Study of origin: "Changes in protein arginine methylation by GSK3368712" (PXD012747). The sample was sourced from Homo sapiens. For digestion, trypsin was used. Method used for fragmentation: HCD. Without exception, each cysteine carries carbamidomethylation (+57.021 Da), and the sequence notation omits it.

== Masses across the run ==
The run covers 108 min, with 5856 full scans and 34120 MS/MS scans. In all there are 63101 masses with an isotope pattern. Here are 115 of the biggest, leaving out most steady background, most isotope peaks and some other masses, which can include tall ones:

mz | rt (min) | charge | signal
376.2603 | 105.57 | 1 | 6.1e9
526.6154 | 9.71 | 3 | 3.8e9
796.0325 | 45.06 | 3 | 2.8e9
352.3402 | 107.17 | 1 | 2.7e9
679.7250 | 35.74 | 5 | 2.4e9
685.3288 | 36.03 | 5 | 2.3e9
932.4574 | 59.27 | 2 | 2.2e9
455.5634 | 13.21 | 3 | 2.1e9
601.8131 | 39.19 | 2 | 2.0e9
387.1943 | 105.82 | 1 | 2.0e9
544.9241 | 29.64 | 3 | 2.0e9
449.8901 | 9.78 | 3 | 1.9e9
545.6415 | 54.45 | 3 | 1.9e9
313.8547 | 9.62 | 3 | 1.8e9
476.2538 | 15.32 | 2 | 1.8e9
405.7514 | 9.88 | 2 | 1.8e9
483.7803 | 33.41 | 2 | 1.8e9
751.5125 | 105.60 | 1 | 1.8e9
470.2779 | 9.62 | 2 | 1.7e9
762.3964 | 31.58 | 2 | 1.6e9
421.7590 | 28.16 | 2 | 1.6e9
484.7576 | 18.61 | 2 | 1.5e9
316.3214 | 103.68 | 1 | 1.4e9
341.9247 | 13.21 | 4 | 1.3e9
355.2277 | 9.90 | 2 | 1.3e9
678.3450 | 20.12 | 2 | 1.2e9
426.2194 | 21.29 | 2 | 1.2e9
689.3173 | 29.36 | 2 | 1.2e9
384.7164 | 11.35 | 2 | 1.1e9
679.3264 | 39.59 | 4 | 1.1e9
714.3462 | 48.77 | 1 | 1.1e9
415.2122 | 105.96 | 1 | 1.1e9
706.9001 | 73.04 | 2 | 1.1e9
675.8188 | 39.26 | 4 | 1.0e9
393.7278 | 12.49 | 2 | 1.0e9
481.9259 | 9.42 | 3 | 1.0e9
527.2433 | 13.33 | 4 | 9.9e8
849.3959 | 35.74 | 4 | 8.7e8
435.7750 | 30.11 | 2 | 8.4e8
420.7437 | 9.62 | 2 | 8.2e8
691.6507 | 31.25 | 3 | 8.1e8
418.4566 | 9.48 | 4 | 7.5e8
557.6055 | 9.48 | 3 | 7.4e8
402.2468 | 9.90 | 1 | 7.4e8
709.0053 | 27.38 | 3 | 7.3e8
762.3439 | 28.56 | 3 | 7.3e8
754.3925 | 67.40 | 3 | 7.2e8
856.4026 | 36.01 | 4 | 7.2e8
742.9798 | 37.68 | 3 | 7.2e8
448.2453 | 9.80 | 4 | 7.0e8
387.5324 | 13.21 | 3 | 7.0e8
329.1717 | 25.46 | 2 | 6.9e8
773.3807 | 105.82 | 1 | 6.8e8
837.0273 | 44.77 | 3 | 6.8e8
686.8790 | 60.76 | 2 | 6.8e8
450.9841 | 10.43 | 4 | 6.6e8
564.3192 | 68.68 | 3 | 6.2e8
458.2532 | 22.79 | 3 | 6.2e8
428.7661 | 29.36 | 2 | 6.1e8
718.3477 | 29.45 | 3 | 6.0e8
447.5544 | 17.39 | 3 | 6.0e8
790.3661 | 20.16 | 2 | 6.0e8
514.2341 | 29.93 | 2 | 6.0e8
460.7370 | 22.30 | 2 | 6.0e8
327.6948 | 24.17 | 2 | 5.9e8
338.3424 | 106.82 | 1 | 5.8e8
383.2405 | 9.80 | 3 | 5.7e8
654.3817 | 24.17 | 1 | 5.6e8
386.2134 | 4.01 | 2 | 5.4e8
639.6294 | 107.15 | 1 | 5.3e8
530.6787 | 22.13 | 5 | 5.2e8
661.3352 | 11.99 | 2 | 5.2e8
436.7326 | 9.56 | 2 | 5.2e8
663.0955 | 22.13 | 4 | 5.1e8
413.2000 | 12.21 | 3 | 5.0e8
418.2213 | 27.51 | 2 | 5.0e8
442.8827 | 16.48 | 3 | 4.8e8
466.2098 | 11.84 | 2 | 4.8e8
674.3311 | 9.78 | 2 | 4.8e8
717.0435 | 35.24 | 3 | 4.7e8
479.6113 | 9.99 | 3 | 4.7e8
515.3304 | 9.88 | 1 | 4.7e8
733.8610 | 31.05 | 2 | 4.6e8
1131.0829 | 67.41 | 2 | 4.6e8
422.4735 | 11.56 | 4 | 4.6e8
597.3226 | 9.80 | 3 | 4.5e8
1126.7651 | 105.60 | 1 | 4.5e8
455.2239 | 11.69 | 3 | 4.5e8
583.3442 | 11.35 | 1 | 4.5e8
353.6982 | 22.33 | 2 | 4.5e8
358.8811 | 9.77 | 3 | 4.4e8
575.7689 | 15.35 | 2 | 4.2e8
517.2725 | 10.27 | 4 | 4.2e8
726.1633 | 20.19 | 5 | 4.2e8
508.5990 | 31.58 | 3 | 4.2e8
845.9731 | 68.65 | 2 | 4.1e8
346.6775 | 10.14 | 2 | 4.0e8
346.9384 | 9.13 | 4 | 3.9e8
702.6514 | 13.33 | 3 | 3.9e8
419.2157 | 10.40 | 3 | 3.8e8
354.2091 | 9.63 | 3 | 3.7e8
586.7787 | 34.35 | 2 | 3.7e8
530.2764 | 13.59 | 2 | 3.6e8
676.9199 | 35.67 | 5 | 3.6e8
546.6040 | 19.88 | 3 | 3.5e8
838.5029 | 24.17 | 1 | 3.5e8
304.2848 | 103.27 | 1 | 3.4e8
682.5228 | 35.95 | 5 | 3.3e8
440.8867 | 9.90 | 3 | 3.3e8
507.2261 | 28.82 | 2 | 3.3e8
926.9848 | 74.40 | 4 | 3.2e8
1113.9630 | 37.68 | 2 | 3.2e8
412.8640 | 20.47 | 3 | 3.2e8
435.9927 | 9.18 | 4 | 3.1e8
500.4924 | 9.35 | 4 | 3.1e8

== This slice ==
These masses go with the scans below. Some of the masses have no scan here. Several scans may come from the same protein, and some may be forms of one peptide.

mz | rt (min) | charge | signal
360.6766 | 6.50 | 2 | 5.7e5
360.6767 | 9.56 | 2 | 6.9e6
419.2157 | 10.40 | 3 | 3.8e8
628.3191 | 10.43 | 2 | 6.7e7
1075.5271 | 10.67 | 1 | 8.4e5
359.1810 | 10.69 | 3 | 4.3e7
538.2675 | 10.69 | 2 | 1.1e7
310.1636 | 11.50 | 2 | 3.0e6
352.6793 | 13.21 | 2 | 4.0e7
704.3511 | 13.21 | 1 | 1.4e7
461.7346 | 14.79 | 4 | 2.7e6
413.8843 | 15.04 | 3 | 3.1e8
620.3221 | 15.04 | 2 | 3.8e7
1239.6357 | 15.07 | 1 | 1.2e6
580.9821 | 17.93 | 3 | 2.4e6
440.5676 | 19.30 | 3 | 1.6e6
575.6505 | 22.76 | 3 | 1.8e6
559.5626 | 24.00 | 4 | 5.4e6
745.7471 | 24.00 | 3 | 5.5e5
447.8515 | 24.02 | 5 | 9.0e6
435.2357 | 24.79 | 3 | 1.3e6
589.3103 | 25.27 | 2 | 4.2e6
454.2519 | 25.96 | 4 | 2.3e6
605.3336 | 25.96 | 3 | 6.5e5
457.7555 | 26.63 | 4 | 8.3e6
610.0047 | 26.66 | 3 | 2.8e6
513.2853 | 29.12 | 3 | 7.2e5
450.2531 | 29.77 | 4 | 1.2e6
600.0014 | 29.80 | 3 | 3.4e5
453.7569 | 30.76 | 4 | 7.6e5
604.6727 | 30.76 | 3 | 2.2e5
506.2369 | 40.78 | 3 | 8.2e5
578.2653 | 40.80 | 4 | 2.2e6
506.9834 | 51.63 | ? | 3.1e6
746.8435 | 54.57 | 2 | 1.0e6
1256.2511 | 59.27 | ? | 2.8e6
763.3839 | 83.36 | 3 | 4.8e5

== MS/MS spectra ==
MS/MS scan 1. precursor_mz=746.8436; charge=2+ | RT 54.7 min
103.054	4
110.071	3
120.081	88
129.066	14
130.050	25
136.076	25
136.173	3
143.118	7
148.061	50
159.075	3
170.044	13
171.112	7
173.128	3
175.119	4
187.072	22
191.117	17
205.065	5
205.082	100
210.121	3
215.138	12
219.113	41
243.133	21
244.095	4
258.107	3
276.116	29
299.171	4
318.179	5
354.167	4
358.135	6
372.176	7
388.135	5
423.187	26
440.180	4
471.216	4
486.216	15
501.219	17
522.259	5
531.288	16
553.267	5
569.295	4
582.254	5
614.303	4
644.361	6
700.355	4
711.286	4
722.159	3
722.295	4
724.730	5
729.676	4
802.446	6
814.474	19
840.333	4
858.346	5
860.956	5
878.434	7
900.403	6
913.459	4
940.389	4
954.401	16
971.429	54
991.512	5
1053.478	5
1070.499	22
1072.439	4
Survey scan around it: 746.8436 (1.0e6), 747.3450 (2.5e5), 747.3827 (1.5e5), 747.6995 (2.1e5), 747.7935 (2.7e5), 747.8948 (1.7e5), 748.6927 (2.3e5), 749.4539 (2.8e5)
Peak labels: 148.061 y1, 205.082 y2, 276.116 y3, 423.187 y4, 522.259 y5, 243.133 b2, 372.176 b3, 501.219 b4, 614.303 b5, 900.403 b8, 971.429 b9, 1070.499 b10, 130.050 y1-H2O, 187.072 y2-H2O, 258.107 y3-H2O, 354.167 b3-H2O, 954.401 b9-NH3, 1053.478 b10-NH3, 215.138 a2, 129.066 AG internal, 143.118 LG-CO internal, 171.112 LG internal, 191.117 FA-CO internal, 219.113 FA internal, 318.179 AVF internal, 358.135 GDNA internal, 388.135 EEE internal, 120.081 immonium F
Interpretation: IEEELGDNAVFAGE (prob. 0.99)

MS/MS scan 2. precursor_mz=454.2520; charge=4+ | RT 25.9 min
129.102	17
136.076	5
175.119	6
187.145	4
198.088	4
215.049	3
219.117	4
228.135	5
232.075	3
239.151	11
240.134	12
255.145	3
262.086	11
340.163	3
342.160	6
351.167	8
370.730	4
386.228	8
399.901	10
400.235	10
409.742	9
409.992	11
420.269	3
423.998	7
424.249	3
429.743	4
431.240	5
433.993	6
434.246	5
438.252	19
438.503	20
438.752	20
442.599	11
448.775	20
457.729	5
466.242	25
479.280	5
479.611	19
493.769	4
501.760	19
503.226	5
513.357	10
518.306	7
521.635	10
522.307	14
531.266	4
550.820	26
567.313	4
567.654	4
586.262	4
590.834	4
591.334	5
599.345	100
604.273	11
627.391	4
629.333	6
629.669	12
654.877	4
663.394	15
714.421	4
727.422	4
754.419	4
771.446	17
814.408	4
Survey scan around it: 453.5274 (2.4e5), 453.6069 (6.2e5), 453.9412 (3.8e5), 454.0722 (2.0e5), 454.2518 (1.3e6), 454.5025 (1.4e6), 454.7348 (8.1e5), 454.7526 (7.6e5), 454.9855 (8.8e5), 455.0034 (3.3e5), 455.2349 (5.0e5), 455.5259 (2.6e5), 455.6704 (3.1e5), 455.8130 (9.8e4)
Peak labels: 175.119 y1, 370.730 y7++, 420.269 y8++, 448.775 y9++, 522.307 y10++, 550.820 y11++, 599.345 y12++, 399.901 y12+++, 663.394 y13++, 442.599 y13+++, 727.422 y14++, 518.306 y15+++, 567.313 y16+++, 262.086 b3, 255.145 y2-NH3, 590.834 y12-NH3++, 654.877 y13-NH3++, 198.088 b3-CH4SO, 438.252 precursor-CH4SO++++, 400.235 y12+++ iso1, 438.503 precursor-CH4SO++++ iso1, 438.752 precursor-CH4SO++++ iso2, 591.334 y12-NH3++ iso1
Interpretation: GGM(+15.99)VQKPGFGVGR(+14.02)GLAPR (prob. 0.98)
Another precursor seems to contribute: TTHYTPLACGSNPLKR [z=4] - 340.163 b3, 503.226 b4, 604.273 b5, 627.391 y5, 714.421 y6, 771.446 y7, 814.408 b7

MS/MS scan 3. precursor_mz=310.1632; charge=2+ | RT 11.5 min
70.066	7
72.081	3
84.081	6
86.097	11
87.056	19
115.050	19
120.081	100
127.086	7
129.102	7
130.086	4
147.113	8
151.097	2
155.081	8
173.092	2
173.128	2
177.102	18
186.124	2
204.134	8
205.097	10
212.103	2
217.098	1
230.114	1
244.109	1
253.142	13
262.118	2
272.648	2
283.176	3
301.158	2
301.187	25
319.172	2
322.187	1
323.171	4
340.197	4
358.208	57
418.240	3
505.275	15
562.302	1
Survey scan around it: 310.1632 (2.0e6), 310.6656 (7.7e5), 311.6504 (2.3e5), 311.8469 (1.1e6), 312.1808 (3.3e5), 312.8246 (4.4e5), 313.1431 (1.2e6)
Peak labels: 147.113 y1, 204.134 y2, 301.187 y3, 358.208 y4, 505.275 y5, 253.142 y5++, 562.302 y6, 115.050 b2, 262.118 b3, 129.102 y1-H2O, 130.086 y1-NH3, 186.124 y2-H2O, 283.176 y3-H2O, 340.197 y4-H2O, 244.109 b3-H2O, 87.056 a2, 301.158 precursor-H2O++, 127.086 GP-CO internal, 155.081 GP internal, 177.102 GF-CO internal, 205.097 GF internal, 212.103 GPG internal, 70.066 immonium P, 84.081 immonium K-NH3, 120.081 immonium F
Interpretation: GGFGPGK (prob. 0.99)

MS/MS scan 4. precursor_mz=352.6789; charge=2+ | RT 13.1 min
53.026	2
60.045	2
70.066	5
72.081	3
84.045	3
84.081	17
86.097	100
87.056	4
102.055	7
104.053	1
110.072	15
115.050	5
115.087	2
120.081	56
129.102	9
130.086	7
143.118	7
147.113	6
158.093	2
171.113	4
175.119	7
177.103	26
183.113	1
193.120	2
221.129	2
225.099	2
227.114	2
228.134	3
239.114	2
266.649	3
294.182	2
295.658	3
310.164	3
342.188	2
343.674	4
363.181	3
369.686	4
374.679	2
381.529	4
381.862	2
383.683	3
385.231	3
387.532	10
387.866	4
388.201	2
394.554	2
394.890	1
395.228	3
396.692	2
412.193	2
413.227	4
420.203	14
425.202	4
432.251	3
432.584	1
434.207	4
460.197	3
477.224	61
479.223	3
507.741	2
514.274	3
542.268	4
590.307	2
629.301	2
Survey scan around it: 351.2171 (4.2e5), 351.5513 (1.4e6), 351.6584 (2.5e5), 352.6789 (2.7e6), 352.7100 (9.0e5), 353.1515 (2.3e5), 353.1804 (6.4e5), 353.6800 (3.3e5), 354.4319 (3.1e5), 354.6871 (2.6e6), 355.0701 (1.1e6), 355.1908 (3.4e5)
Peak labels: 175.119 y1, 363.181 y3, 420.203 y4, 477.224 y5, 239.114 y5++, 590.307 y6, 295.658 y6++, 115.050 b2, 228.134 b3, 158.093 y1-NH3, 460.197 y5-NH3, 87.056 a2, 343.674 precursor-H2O++, 143.118 GL-CO internal, 171.113 GL internal, 86.097 immonium L/I, 104.053 immonium M
Interpretation: GGLGGGMR (prob. 0.98)

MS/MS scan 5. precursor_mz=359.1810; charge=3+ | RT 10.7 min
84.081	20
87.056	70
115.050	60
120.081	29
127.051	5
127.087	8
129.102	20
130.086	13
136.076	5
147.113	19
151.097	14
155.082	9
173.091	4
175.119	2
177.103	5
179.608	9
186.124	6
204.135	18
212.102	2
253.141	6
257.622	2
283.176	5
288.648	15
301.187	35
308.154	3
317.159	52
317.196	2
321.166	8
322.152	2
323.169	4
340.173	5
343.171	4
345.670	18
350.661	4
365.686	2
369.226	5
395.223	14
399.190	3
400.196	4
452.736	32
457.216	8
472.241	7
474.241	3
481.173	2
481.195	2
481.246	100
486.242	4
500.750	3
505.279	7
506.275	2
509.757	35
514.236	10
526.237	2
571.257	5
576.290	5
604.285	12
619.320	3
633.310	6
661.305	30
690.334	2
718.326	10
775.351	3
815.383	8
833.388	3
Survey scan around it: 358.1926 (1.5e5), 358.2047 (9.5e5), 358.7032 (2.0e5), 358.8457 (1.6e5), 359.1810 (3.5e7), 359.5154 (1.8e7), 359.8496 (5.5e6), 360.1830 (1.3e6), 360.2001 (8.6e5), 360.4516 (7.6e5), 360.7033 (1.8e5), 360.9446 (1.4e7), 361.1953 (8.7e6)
Against scan 3, the neutral mass is about 456.21 Da heavier. Shared peaks include that scan's b2, y1, y2, y3, y5 and y5++. Shifted by that mass: scan 3's b3 to 718.326 (b8 here).
Peak labels: 147.113 y1, 204.135 y2, 301.187 y3, 151.097 y3++, 179.608 y4++, 505.279 y5, 253.141 y5++, 619.320 y7, 395.223 y8++, 452.736 y9++, 481.246 y10++, 321.166 y10+++, 509.757 y11++, 340.173 y11+++, 115.050 b2, 457.216 b5, 514.236 b6, 257.622 b6++, 571.257 b7, 718.326 b8, 775.351 b9, 129.102 y1-H2O, 130.086 y1-NH3, 186.124 y2-H2O, 283.176 y3-H2O, 472.241 y10-H2O++, 500.750 y11-H2O++, 350.661 b8-H2O++, 87.056 a2, 486.242 a6, 690.334 a8, 127.087 GP-CO internal, 155.082 GP internal, 212.102 GPG internal, 343.171 GDR(+14.02) internal, 400.196 GGDR(+14.02) internal, 84.081 immonium K-NH3, 120.081 immonium F
Interpretation: GGGDR(+14.02)GGFGPGK (prob. 0.99)

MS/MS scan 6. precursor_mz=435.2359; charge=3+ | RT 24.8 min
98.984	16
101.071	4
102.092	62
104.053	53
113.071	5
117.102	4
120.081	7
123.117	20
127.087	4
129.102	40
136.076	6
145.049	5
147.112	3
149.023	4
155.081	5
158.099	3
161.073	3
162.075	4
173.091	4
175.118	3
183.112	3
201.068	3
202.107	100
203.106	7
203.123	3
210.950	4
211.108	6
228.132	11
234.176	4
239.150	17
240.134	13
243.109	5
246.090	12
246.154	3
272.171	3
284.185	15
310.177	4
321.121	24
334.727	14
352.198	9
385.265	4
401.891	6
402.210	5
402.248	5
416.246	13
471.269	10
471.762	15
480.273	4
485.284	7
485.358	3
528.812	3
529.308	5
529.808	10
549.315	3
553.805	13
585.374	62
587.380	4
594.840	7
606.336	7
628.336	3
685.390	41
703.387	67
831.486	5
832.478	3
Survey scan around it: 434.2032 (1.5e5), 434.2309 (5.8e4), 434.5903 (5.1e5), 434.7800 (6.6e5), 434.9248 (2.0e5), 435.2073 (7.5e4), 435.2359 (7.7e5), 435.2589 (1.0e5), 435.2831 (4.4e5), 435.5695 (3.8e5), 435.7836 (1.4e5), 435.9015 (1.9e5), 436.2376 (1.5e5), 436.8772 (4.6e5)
Peak labels: 246.154 y2, 402.248 y4, 549.315 y5, 606.336 y6, 703.387 y7, 352.198 y7++, 831.486 y8, 416.246 y8++, 480.273 y9++, 529.808 y10++, 246.090 b3, 471.762 y9-NH3++, 101.071 immonium Q, 104.053 immonium M, 120.081 immonium F
Interpretation: GGMVQKPGFGVGR(+14.02) (prob. 0.99)

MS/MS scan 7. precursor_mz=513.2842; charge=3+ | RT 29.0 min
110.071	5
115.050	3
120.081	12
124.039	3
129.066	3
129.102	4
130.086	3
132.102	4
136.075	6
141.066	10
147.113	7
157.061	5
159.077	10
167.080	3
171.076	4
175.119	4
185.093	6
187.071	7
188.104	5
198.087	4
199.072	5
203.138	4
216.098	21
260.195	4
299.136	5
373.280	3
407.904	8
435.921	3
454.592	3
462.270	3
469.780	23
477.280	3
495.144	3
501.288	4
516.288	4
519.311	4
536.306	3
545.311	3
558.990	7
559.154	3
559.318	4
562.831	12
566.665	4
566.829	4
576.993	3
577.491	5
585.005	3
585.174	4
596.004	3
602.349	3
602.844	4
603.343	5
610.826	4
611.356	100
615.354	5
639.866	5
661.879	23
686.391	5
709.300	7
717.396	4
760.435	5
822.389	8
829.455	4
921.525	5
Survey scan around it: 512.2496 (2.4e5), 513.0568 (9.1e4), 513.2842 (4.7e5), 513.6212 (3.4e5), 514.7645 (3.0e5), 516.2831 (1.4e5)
Peak labels: 175.119 y1, 469.780 y9++, 519.311 y10++, 562.831 y11++, 611.356 y12++, 407.904 y12+++, 661.879 y13++, 216.098 b2, 921.525 y9-NH3, 602.349 y12-H2O++, 602.844 y12-NH3++, 198.087 b2-H2O, 199.072 b2-NH3, 299.136 b3-H2O, 188.104 a2, 129.066 GA internal, 167.080 PS-H2O internal, 185.093 PS internal, 603.343 y12-NH3++ iso1
Interpretation: NTTPSVPSLR(+14.02)GAAPR (prob. 0.90)

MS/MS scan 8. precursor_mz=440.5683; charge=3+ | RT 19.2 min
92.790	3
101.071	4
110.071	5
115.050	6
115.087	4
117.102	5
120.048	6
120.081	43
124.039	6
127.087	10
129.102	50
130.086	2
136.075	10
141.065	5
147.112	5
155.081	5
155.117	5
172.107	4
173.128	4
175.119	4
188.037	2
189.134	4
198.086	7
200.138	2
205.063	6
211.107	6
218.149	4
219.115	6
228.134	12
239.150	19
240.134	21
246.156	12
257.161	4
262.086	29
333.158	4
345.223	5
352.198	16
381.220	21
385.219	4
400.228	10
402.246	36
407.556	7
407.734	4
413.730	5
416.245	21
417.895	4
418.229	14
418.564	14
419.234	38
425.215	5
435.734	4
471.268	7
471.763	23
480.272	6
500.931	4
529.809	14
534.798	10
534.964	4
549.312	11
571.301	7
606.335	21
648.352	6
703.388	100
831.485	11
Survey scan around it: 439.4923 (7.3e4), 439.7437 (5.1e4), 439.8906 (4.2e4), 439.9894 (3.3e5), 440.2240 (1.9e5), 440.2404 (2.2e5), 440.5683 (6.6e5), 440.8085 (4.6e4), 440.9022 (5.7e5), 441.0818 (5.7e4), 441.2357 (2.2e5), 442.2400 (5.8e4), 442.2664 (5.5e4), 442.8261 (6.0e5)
Relative to scan 6, the neutral mass is about 16.00 Da heavier. Shared peaks include scan 6's y5, y6, y7, y7++, y8, y8++, y9++ and y10++. Shifted by that mass: scan 6's b3 to 262.086.
Peak labels: 189.134 y1, 246.156 y2, 345.223 y3, 402.246 y4, 549.312 y5, 606.335 y6, 703.388 y7, 352.198 y7++, 831.485 y8, 416.245 y8++, 480.272 y9++, 529.809 y10++, 115.050 b2, 262.086 b3, 172.107 y1-NH3, 385.219 y4-NH3, 407.734 y8-NH3++, 471.763 y9-NH3++, 198.086 b3-CH4SO, 425.215 b5-CH4SO, 419.234 precursor-CH4SO+++, 127.087 PG-CO internal, 155.081 PG internal, 200.138 VQ-CO internal, 205.063 GM(+15.99) internal, 228.134 VQ internal, 257.161 QK internal, 101.071 immonium Q, 120.081 immonium F
Interpretation: GGM(+15.99)VQKPGFGVGR(+14.02) (prob. 0.99)

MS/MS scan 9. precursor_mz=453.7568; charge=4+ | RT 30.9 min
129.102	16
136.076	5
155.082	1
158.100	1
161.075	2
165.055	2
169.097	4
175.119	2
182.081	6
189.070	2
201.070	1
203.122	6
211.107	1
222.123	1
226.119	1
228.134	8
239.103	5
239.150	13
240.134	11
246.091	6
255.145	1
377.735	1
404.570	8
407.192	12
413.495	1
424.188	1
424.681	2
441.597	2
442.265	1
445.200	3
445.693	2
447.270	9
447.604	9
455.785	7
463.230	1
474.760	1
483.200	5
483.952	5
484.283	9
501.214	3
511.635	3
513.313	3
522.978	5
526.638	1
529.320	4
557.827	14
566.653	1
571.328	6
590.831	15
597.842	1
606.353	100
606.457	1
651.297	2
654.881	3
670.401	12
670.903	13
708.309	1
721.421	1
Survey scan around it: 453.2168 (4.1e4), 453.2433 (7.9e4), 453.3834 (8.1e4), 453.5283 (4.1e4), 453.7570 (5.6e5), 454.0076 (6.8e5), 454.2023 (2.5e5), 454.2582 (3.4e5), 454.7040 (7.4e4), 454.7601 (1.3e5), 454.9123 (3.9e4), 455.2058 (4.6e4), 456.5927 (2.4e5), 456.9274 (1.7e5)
Relative to scan 6, this peptide measures about 508.31 Da heavier. The peaks in common include scan 6's b3. Shifted by that mass, divided by the ion's charge: scan 6's y7++ to 606.353 (y12++ here), y8++ to 670.401 (y13++ here).
Peak labels: 175.119 y1, 513.313 y5, 377.735 y7++, 455.785 y9++, 529.320 y10++, 557.827 y11++, 606.353 y12++, 404.570 y12+++, 670.401 y13++, 447.270 y13+++, 522.978 y15+++, 566.653 y16+++, 246.091 b3, 255.145 y2-NH3, 597.842 y12-NH3++, 155.082 PG internal, 161.075 GM-CO internal, 169.097 AP internal, 189.070 GM internal, 228.134 VQ internal, 447.604 y13+++ iso1, 670.903 y13++ iso1
Interpretation: GGMVQKPGFGVGR(+28.03)GLAPR (prob. 0.85)

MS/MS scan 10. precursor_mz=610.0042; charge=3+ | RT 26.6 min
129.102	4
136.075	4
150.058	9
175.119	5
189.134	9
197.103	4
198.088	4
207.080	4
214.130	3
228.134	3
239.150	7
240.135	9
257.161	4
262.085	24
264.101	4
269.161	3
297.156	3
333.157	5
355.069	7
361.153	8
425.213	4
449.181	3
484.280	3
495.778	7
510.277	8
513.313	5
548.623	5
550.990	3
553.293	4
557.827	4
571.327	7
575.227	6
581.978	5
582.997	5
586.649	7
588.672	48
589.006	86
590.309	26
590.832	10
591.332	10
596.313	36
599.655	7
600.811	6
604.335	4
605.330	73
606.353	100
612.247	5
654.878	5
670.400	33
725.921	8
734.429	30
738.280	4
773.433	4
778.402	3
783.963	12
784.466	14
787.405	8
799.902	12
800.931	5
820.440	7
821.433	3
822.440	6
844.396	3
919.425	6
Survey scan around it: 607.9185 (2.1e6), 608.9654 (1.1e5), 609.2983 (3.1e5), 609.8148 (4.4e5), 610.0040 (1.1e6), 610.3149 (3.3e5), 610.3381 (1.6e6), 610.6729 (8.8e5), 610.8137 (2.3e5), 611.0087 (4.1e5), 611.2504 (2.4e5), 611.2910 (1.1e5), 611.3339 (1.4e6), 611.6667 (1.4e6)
Peak labels: 175.119 y1, 513.313 y5, 257.161 y5++, 557.827 y11++, 606.353 y12++, 670.400 y13++, 734.429 y14++, 783.963 y15++, 262.085 b3, 361.153 b4, 725.921 y14-NH3++, 198.088 b3-CH4SO, 297.156 b4-CH4SO, 425.213 b5-CH4SO, 333.157 a4, 588.672 precursor-CH4SO+++, 604.335 precursor-NH3+++, 589.006 precursor-CH4SO+++ iso1, 784.466 y15++ iso1
Interpretation: GGM(+15.99)VQKPGFGVGR(+28.03)GLAPR (prob. 0.35)

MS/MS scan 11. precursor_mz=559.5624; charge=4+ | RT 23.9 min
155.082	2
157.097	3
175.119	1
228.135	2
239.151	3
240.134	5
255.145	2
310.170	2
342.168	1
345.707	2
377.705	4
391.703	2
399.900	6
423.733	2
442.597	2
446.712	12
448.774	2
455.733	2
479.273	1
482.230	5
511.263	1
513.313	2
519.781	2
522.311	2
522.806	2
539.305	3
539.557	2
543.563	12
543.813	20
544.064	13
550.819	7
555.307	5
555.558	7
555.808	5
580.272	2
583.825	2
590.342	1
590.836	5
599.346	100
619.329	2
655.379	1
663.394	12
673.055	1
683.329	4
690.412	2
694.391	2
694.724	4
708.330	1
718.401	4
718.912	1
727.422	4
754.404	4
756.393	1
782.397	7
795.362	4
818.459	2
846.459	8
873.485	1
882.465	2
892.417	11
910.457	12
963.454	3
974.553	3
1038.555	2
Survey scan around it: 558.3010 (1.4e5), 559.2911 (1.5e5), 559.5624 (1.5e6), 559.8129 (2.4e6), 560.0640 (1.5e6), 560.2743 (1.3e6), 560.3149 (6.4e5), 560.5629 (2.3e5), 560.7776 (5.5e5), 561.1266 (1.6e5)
Relative to scan 2, this peptide measures about 421.24 Da heavier. The peaks in common include scan 2's y9++, y10++, y11++, y12++, y12+++, y13++, y13+++ and y14++. Shifted by that mass: that scan's b3 to 683.329 (b7 here).
Peak labels: 175.119 y1, 513.313 y5, 448.774 y9++, 522.311 y10++, 550.819 y11++, 599.346 y12++, 399.900 y12+++, 663.394 y13++, 442.597 y13+++, 727.422 y14++, 694.391 y20+++, 155.082 b2, 479.273 b5, 683.329 b7, 342.168 b7++, 782.397 b8, 391.703 b8++, 910.457 b9, 455.733 b9++, 1038.555 b10, 519.781 b10++, 255.145 y2-NH3, 590.836 y12-NH3++, 718.912 y14-NH3++, 619.329 b7-CH4SO, 718.401 b8-CH4SO, 846.459 b9-CH4SO, 974.553 b10-CH4SO, 511.263 b10-NH3++, 754.404 a8, 882.465 a9, 543.563 precursor-CH4SO++++, 555.307 precursor-NH3++++, 157.097 GV internal, 228.135 VQ internal, 543.813 precursor-CH4SO++++ iso1, 544.064 precursor-CH4SO++++ iso2, 555.558 precursor-NH3++++ iso1, 555.808 precursor-NH3++++ iso2, 694.724 y20+++ iso1
Interpretation: GPPR(+14.02)GGM(+15.99)VQKPGFGVGR(+14.02)GLAPR (prob. 0.85)

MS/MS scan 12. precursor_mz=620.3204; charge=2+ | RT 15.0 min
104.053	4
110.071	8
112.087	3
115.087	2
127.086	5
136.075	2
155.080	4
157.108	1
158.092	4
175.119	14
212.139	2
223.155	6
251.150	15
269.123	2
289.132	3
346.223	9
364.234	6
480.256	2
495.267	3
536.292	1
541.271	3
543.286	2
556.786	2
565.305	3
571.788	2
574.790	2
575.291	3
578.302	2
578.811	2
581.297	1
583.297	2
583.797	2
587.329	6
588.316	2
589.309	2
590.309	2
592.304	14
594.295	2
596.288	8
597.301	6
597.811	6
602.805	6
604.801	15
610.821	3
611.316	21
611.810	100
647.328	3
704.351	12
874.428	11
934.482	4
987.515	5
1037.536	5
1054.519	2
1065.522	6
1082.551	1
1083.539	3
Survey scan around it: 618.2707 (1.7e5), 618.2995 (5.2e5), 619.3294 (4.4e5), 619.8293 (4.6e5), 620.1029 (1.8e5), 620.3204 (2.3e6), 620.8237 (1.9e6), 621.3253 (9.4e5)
Peak labels: 175.119 y1, 590.309 y6, 647.328 y7, 704.351 y8, 543.286 y12++, 155.080 b2, 269.123 b4, 536.292 b6, 934.482 b12, 1065.522 b13, 157.108 y1-H2O, 158.092 y1-NH3, 289.132 y2-NH3, 583.297 y13-NH3++, 127.086 a2, 611.316 precursor-H2O++, 611.810 precursor-NH3++, 104.053 immonium M, 112.087 immonium R-NH3, 583.797 y13-NH3++ iso1
Interpretation: GPGGPR(+14.02)GGLGGGMR (prob. 0.99)

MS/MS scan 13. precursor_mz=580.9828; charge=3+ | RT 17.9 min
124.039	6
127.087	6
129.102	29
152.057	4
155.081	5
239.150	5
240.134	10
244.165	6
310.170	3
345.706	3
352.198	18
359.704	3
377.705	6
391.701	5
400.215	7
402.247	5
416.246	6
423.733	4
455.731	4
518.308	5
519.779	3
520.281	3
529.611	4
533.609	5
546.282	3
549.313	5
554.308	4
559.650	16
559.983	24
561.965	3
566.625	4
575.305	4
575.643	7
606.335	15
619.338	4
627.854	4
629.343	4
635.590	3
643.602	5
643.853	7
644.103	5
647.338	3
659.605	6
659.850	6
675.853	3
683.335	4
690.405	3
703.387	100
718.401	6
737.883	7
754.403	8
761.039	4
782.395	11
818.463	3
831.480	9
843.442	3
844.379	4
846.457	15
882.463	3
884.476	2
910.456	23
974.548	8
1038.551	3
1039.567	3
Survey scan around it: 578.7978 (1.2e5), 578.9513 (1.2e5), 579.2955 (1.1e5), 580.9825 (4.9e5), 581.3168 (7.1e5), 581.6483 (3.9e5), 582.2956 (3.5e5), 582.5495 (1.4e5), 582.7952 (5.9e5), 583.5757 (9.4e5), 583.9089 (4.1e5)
Relative to scan 8, the neutral mass is about 421.24 Da heavier. Recurring here: that scan's y4, y5, y6, y7, y7++, y8 and y8++. Shifted by that mass: that scan's b3 to 683.335 (b7 here).
Peak labels: 402.247 y4, 549.313 y5, 606.335 y6, 703.387 y7, 352.198 y7++, 831.480 y8, 416.246 y8++, 155.081 b2, 683.335 b7, 782.395 b8, 391.701 b8++, 910.456 b9, 455.731 b9++, 1038.551 b10, 519.779 b10++, 718.401 b8-CH4SO, 846.457 b9-CH4SO, 974.548 b10-CH4SO, 127.087 a2, 754.403 a8, 882.463 a9, 559.650 precursor-CH4SO+++, 575.305 precursor-NH3+++, 520.281 b10++ iso1, 559.983 precursor-CH4SO+++ iso1, 575.643 precursor-NH3+++ iso1
Interpretation: GPPR(+14.02)GGM(+15.99)VQKPGFGVGR(+14.02) (prob. 0.80)

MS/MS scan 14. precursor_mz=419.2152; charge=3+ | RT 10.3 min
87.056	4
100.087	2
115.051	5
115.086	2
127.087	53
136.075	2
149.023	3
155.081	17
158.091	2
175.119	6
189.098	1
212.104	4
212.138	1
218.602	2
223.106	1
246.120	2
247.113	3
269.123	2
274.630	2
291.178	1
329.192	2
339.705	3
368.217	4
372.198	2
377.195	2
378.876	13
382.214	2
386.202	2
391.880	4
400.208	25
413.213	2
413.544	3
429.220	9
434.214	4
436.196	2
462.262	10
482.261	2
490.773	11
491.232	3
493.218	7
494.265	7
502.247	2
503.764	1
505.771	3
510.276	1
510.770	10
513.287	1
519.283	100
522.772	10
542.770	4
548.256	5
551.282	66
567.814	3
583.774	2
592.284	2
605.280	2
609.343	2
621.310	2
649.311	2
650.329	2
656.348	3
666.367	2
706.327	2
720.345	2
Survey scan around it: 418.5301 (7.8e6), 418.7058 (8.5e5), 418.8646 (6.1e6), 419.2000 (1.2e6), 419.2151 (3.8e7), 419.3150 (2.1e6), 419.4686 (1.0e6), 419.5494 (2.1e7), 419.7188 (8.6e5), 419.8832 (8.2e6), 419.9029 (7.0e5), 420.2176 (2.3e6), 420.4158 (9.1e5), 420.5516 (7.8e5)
Relative to scan 12, the neutral mass is about 16.00 Da heavier. Shared peaks include that scan's b2, b4 and y1. Shifted by that mass, divided by the ion's charge: scan 12's y8 to 720.345, y12++ to 551.282.
Peak labels: 175.119 y1, 436.196 y4, 218.602 y4++, 493.218 y5, 247.113 y5++, 720.345 y8, 494.265 y10++, 522.772 y11++, 551.282 y12++, 400.208 y13+++, 155.081 b2, 212.104 b3, 269.123 b4, 382.214 b9++, 158.091 y1-NH3, 372.198 y4-CH4SO, 429.220 y5-CH4SO, 656.348 y8-CH4SO, 462.262 y10-CH4SO++, 490.773 y11-CH4SO++, 519.283 y12-CH4SO++, 542.770 y12-NH3++, 127.087 a2, 413.213 precursor-H2O+++, 413.544 precursor-NH3+++, 87.056 GG-CO internal, 115.051 GG internal
Interpretation: GPGGPR(+14.02)GGLGGGM(+15.99)R (prob. 0.99)

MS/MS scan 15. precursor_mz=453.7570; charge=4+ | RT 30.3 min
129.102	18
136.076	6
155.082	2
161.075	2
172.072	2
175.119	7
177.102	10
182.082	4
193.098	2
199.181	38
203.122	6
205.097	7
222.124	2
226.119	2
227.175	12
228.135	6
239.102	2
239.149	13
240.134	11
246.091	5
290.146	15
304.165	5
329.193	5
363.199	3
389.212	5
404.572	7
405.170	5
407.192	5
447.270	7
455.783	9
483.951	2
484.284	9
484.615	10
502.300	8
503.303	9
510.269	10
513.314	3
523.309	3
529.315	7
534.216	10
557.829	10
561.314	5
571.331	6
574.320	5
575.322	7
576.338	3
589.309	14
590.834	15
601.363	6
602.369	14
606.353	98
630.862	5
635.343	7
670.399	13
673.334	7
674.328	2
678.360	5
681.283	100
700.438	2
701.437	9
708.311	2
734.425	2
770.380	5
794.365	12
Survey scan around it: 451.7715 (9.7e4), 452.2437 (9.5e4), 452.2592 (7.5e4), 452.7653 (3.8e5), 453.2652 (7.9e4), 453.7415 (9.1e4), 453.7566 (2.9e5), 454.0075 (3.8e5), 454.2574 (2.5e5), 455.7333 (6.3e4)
The same precursor as scan 9. Shared peaks include that scan's y5, y9++, y10++, y11++, y12++, y12+++, y13++ and y13+++.
Peak labels: 175.119 y1, 513.314 y5, 455.783 y9++, 529.315 y10++, 557.829 y11++, 606.353 y12++, 404.572 y12+++, 670.399 y13++, 447.270 y13+++, 734.425 y14++, 246.091 b3, 304.165 FGV internal
Interpretation: GGMVQKPGFGVGR(+28.03)GLAPR (prob. 0.85)

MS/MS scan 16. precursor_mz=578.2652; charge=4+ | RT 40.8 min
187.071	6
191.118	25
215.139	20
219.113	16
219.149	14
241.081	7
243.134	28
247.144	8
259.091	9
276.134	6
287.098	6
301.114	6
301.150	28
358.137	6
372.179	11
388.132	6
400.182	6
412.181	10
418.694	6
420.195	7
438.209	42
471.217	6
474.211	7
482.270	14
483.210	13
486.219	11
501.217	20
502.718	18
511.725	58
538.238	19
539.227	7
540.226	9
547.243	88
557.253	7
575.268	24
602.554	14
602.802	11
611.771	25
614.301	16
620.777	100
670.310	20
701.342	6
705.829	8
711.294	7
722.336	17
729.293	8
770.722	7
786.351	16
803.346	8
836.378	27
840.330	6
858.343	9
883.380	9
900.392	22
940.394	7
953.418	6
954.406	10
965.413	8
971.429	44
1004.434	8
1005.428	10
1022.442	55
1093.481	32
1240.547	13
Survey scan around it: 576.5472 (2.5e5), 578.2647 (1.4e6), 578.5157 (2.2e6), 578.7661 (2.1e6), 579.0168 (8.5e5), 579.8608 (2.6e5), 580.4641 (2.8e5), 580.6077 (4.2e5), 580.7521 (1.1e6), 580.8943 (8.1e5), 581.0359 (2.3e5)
Compared with scan 1, the neutral mass is about 817.36 Da heavier. Recurring here: that scan's b2, b3, b4, b5, b8 and b9. Moved by the same mass: scan 1's y1 to 965.413 (y8 here), y2 to 1022.442 (y9 here), y3 to 1093.481 (y10 here), y4 to 1240.547 (y11 here).
Peak labels: 301.150 y3, 438.209 y4, 575.268 y5, 722.336 y6, 836.378 y7, 418.694 y7++, 965.413 y8, 483.210 y8++, 1022.442 y9, 511.725 y9++, 1093.481 y10, 547.243 y10++, 1240.547 y11, 620.777 y11++, 670.310 y12++, 705.829 y13++, 243.134 b2, 372.179 b3, 501.217 b4, 614.301 b5, 786.351 b7, 900.392 b8, 971.429 b9, 420.195 y4-H2O, 557.253 y5-H2O, 474.211 y8-H2O++, 1004.434 y9-H2O, 502.718 y9-H2O++, 538.238 y10-H2O++, 611.771 y11-H2O++, 953.418 b9-H2O, 954.406 b9-NH3, 215.139 a2, 187.071 GE internal, 191.118 FA-CO internal, 219.113 FA internal, 219.149 VF-CO internal, 241.081 EE-H2O internal, 247.144 VF internal, 259.091 EE internal, 276.134 FAG internal, 287.098 GDN internal, 301.114 DNA internal, 358.137 GDNA internal, 388.132 EEE internal, 400.182 LGDN internal
Interpretation: IEEELGDNAVFAGENFHHGD(-18.01)K (prob. 0.85)

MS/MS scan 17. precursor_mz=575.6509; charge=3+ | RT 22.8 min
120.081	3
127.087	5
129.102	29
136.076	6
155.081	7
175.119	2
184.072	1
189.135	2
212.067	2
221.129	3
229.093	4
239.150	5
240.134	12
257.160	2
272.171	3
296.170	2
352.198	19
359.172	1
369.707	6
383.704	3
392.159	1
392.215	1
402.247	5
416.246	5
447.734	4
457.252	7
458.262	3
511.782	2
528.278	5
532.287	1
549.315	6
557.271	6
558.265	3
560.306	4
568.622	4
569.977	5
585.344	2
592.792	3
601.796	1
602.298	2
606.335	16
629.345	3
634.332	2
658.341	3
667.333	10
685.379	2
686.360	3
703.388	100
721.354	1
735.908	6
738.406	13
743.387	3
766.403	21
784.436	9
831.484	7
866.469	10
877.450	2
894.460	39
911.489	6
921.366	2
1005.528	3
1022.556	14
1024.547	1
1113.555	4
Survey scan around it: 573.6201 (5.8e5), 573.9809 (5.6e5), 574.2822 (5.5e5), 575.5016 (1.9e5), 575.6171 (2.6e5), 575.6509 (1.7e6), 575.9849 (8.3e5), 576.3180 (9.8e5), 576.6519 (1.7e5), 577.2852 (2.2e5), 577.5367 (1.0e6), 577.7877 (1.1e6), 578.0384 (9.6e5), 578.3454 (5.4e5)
Relative to scan 6, this peptide measures about 421.24 Da heavier. Recurring here: scan 6's y4, y5, y6, y7, y7++, y8 and y8++. Moved by the same mass: that scan's b3 to 667.333 (b7 here).
Peak labels: 189.135 y1, 402.247 y4, 549.315 y5, 606.335 y6, 703.388 y7, 352.198 y7++, 831.484 y8, 416.246 y8++, 155.081 b2, 667.333 b7, 766.403 b8, 383.704 b8++, 894.460 b9, 447.734 b9++, 1022.556 b10, 511.782 b10++, 560.306 b11++, 532.287 y5-NH3, 686.360 y7-NH3, 1005.528 b10-NH3, 127.087 a2, 738.406 a8, 866.469 a9, 569.977 precursor-NH3+++, 257.160 QK internal, 359.172 MVQ internal, 120.081 immonium F
Interpretation: GPPR(+14.02)GGMVQKPGFGVGR(+14.02) (prob. 0.80)

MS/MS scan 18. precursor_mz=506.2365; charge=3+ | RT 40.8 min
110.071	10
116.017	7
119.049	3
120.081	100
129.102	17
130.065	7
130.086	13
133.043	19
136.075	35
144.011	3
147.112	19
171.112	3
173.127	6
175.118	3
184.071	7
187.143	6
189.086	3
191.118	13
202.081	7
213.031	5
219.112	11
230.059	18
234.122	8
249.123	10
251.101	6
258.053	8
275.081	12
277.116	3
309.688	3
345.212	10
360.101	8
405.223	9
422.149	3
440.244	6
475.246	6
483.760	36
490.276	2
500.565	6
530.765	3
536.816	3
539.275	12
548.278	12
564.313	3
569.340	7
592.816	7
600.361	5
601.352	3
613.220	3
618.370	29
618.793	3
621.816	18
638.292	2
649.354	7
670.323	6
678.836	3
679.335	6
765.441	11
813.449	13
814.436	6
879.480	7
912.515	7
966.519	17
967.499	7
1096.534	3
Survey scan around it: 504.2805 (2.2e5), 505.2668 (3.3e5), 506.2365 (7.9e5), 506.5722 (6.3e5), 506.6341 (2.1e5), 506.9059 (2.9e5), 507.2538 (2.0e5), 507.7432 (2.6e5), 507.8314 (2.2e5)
Peak labels: 147.112 y1, 618.370 y5, 309.688 y5++, 765.441 y6, 879.480 y7, 440.244 y7++, 966.519 y8, 483.760 y8++, 548.278 y9++, 621.816 y10++, 678.836 y11++, 275.081 b2, 422.149 b3, 129.102 y1-H2O, 130.086 y1-NH3, 601.352 y5-NH3, 475.246 y8-NH3++, 539.275 y9-H2O++, 670.323 y11-NH3++, 258.053 b2-NH3, 133.043 a1, 500.565 precursor-NH3+++, 184.071 SN-H2O internal, 202.081 SN internal, 249.123 FE-CO internal, 277.116 FE internal, 120.081 immonium F
Interpretation: CNFESNFPR(+14.02)GFK (prob. 0.99)

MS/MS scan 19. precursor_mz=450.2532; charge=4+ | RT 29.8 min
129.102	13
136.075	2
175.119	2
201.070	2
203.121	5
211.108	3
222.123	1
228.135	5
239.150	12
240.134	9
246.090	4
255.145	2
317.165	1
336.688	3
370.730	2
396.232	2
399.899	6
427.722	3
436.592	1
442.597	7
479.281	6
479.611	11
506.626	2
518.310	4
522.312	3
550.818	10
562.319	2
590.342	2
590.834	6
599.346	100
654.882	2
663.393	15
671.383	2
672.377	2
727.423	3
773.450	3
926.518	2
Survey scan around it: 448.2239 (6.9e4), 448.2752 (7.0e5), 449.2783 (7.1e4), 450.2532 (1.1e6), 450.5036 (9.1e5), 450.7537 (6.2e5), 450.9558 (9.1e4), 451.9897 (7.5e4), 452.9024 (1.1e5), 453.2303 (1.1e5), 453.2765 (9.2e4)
Relative to scan 2, this peptide measures about 16.00 Da lighter. Recurring here: scan 2's y10++, y11++, y12++, y12+++, y13++, y13+++, y14++ and y15+++. Moved by the same mass: scan 2's b3 to 246.090.
Peak labels: 175.119 y1, 370.730 y7++, 522.312 y10++, 550.818 y11++, 599.346 y12++, 399.899 y12+++, 663.393 y13++, 442.597 y13+++, 727.423 y14++, 518.310 y15+++, 246.090 b3, 255.145 y2-NH3, 590.834 y12-NH3++, 654.882 y13-NH3++, 228.135 VQ internal
Interpretation: GGMVQKPGFGVGR(+14.02)GLAPR (prob. 0.90)

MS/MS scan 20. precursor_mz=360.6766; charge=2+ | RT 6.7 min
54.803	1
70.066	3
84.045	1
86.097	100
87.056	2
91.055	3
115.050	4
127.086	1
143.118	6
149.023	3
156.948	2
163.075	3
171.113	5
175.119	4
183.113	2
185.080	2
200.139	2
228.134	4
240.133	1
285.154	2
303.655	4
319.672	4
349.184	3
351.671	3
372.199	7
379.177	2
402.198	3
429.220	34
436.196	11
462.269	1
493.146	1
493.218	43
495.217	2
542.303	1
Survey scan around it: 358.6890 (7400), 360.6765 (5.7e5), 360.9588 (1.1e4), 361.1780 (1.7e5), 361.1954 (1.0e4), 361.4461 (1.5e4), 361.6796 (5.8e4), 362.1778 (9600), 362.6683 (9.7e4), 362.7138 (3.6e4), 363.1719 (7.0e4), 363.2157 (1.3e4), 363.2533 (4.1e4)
Relative to scan 4, this peptide measures about 16.00 Da heavier. The peaks in common include that scan's b2, b3 and y1. Moved by the same mass, divided by the ion's charge: scan 4's y3 to 379.177, y4 to 436.196, y5 to 493.218, y6++ to 303.655.
Peak labels: 175.119 y1, 379.177 y3, 436.196 y4, 493.218 y5, 303.655 y6++, 115.050 b2, 228.134 b3, 285.154 b4, 372.199 y4-CH4SO, 429.220 y5-CH4SO, 542.303 y6-CH4SO, 87.056 a2, 200.139 a3, 351.671 precursor-H2O++, 143.118 GL-CO internal, 171.113 GL internal, 86.097 immonium L/I
Interpretation: GGLGGGM(+15.99)R (prob. 0.95)

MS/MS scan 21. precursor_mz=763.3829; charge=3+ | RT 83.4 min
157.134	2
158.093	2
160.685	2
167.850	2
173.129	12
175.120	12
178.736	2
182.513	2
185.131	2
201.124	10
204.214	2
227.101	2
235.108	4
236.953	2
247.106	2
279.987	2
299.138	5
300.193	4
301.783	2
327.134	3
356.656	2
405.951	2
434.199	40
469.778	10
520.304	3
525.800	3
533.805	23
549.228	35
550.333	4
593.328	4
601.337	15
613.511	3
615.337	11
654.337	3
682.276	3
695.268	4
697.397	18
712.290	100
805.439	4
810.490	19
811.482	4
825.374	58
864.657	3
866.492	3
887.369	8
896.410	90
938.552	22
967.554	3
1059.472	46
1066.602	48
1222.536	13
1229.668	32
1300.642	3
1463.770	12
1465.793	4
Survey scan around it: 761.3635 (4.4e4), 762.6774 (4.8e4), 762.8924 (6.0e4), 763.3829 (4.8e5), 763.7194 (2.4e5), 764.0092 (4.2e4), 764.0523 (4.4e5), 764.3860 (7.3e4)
Peak labels: 175.120 y1, 434.199 y4, 549.228 y5, 712.290 y6, 825.374 y7, 896.410 y8, 1059.472 y9, 1222.536 y10, 201.124 b2, 300.193 b3, 550.333 b5, 697.397 b6, 810.490 b7, 938.552 b8, 469.778 b8++, 1066.602 b9, 533.805 b9++, 1229.668 b10, 615.337 b10++, 1463.770 b12, 158.093 y1-NH3, 695.268 y6-NH3, 173.129 a2, 235.108 YA internal, 299.138 YY-CO internal, 327.134 YY internal
Interpretation: SLVLHFLQQYYAIYDSGDR (prob. 0.99)

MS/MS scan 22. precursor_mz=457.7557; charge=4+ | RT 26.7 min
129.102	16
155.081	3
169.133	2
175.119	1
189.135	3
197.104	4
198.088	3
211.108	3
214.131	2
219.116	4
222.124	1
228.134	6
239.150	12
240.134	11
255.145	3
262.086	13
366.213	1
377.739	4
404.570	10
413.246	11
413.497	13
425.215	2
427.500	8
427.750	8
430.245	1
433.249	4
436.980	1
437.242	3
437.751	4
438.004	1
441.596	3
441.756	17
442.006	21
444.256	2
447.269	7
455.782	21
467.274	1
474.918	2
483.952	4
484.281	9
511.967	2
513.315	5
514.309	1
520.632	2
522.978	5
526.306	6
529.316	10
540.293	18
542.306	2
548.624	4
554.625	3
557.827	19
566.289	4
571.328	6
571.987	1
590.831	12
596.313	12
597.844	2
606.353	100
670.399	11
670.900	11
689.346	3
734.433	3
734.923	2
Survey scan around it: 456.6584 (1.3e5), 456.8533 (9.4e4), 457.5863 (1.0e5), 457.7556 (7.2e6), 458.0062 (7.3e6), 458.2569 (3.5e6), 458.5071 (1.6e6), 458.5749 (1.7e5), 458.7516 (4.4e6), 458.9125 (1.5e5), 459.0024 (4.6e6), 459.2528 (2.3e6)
Compared with scan 15, the neutral mass is about 15.99 Da heavier. The peaks in common include scan 15's y9++, y10++, y11++, y12++, y12+++, y13++, y13+++ and y14++. Shifted by that mass: scan 15's b3 to 262.086.
Peak labels: 175.119 y1, 513.315 y5, 377.739 y7++, 455.782 y9++, 529.316 y10++, 557.827 y11++, 606.353 y12++, 404.570 y12+++, 670.399 y13++, 447.269 y13+++, 734.433 y14++, 522.978 y15+++, 571.987 y16+++, 262.086 b3, 566.289 b12++, 255.145 y2-NH3, 597.844 y12-NH3++, 198.088 b3-CH4SO, 425.215 b5-CH4SO, 441.756 precursor-CH4SO++++, 155.081 PG internal, 228.134 VQ internal, 430.245 KPGF internal, 442.006 precursor-CH4SO++++ iso1, 670.900 y13++ iso1
Interpretation: GGM(+15.99)VQKPGFGVGR(+28.03)GLAPR (prob. 0.85)

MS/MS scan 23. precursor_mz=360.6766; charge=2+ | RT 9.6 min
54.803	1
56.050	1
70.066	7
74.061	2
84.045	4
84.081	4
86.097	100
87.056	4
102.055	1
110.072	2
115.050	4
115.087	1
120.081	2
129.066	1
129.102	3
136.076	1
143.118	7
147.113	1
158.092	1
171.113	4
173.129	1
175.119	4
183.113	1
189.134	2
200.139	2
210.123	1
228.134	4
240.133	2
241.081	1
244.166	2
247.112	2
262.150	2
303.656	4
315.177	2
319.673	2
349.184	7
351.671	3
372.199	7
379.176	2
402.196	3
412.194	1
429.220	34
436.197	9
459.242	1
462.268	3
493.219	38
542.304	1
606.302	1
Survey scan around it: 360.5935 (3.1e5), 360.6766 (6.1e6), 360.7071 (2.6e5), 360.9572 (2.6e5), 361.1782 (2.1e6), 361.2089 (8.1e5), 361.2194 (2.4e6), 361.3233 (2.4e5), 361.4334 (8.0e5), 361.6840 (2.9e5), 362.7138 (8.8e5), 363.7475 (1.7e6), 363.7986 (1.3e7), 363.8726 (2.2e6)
The same precursor as scan 20, but 3 min later. Shared peaks include scan 20's b2, b3, y1, y3, y4, y5 and y6++.
Peak labels: 175.119 y1, 379.176 y3, 436.197 y4, 493.219 y5, 247.112 y5++, 606.302 y6, 303.656 y6++, 115.050 b2, 228.134 b3, 158.092 y1-NH3, 315.177 y3-CH4SO, 372.199 y4-CH4SO, 429.220 y5-CH4SO, 542.304 y6-CH4SO, 210.123 b3-H2O, 87.056 a2, 200.139 a3, 351.671 precursor-H2O++, 143.118 GL-CO internal, 171.113 GL internal, 86.097 immonium L/I
Interpretation: GGLGGGM(+15.99)R (prob. 0.95)

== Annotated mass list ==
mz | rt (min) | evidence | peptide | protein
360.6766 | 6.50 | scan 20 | GGLGGGM(+15.99)R | G3BP1
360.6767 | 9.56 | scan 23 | GGLGGGM(+15.99)R | G3BP1
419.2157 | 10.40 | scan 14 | GPGGPR(+14.02)GGLGGGM(+15.99)R | G3BP1
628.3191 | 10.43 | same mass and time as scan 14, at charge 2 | GPGGPR(+14.02)GGLGGGM(+15.99)R | G3BP1
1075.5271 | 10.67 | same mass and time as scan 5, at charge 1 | GGGDR(+14.02)GGFGPGK | FUS
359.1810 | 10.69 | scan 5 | GGGDR(+14.02)GGFGPGK | FUS
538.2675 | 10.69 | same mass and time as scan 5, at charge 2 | GGGDR(+14.02)GGFGPGK | FUS
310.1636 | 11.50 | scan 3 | GGFGPGK | FUS
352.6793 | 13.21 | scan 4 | GGLGGGMR | G3BP1
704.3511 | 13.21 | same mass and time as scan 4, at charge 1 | GGLGGGMR | G3BP1
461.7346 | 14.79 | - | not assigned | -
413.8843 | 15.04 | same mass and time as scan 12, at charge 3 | GPGGPR(+14.02)GGLGGGMR | G3BP1
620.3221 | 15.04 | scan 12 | GPGGPR(+14.02)GGLGGGMR | G3BP1
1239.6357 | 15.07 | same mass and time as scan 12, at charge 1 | GPGGPR(+14.02)GGLGGGMR | G3BP1
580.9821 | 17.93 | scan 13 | GPPR(+14.02)GGM(+15.99)VQKPGFGVGR(+14.02) (uncertain) | G3BP1, if the peptide is right
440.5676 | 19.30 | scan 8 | GGM(+15.99)VQKPGFGVGR(+14.02) | G3BP1
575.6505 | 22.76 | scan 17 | GPPR(+14.02)GGMVQKPGFGVGR(+14.02) (uncertain) | G3BP1, if the peptide is right
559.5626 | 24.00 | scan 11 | GPPR(+14.02)GGM(+15.99)VQKPGFGVGR(+14.02)GLAPR | G3BP1
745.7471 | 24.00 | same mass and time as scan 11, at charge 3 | GPPR(+14.02)GGM(+15.99)VQKPGFGVGR(+14.02)GLAPR | G3BP1
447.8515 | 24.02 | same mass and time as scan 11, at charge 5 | GPPR(+14.02)GGM(+15.99)VQKPGFGVGR(+14.02)GLAPR | G3BP1
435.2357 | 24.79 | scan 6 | GGMVQKPGFGVGR(+14.02) | G3BP1
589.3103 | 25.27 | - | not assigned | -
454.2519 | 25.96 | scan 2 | GGM(+15.99)VQKPGFGVGR(+14.02)GLAPR | G3BP1
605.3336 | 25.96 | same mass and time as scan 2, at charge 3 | GGM(+15.99)VQKPGFGVGR(+14.02)GLAPR | G3BP1
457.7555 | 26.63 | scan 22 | GGM(+15.99)VQKPGFGVGR(+28.03)GLAPR | G3BP1
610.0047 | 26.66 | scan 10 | GGM(+15.99)VQKPGFGVGR(+28.03)GLAPR (only a guess) | G3BP1, if the peptide is right
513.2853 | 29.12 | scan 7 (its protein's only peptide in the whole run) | NTTPSVPSLR(+14.02)GAAPR | VCF1 (rests on one peptide)
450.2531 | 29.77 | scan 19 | GGMVQKPGFGVGR(+14.02)GLAPR | G3BP1
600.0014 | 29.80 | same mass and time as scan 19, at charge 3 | GGMVQKPGFGVGR(+14.02)GLAPR | G3BP1
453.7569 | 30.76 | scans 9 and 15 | GGMVQKPGFGVGR(+28.03)GLAPR | G3BP1
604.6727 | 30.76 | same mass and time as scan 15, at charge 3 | GGMVQKPGFGVGR(+28.03)GLAPR | G3BP1
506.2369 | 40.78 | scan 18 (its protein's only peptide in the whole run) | CNFESNFPR(+14.02)GFK | CHAMP1 (rests on one peptide)
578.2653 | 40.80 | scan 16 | IEEELGDNAVFAGENFHHGD(-18.01)K | ENO1 of Saccharomyces cerevisiae, a contaminant
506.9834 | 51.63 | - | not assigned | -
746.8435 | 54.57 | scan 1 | IEEELGDNAVFAGE | ENO1 of Saccharomyces cerevisiae, a contaminant
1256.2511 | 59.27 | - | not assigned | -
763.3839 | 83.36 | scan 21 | SLVLHFLQQYYAIYDSGDR | NXF1

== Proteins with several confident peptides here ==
- Scans 1 and 16: 2 peptides of Enolase 1 (ENO1, P00924, Saccharomyces cerevisiae), a common contaminant. These scans cover residues 416-436 of its 437 residues.
- Scans 2, 4, 6, 8, 9, 11, 12, 14, 15, 19, 20, 22 and 23: 5 peptides of Ras GTPase-activating protein-binding protein 1 (G3BP1, Q13283). These scans cover residues 430-465 of its 466 residues. Scans 10, 13 and 17 may belong here too.
- Scans 3 and 5: 2 peptides of RNA-binding protein FUS (FUS, P35637). These scans cover residues 499-510 of its 526 residues.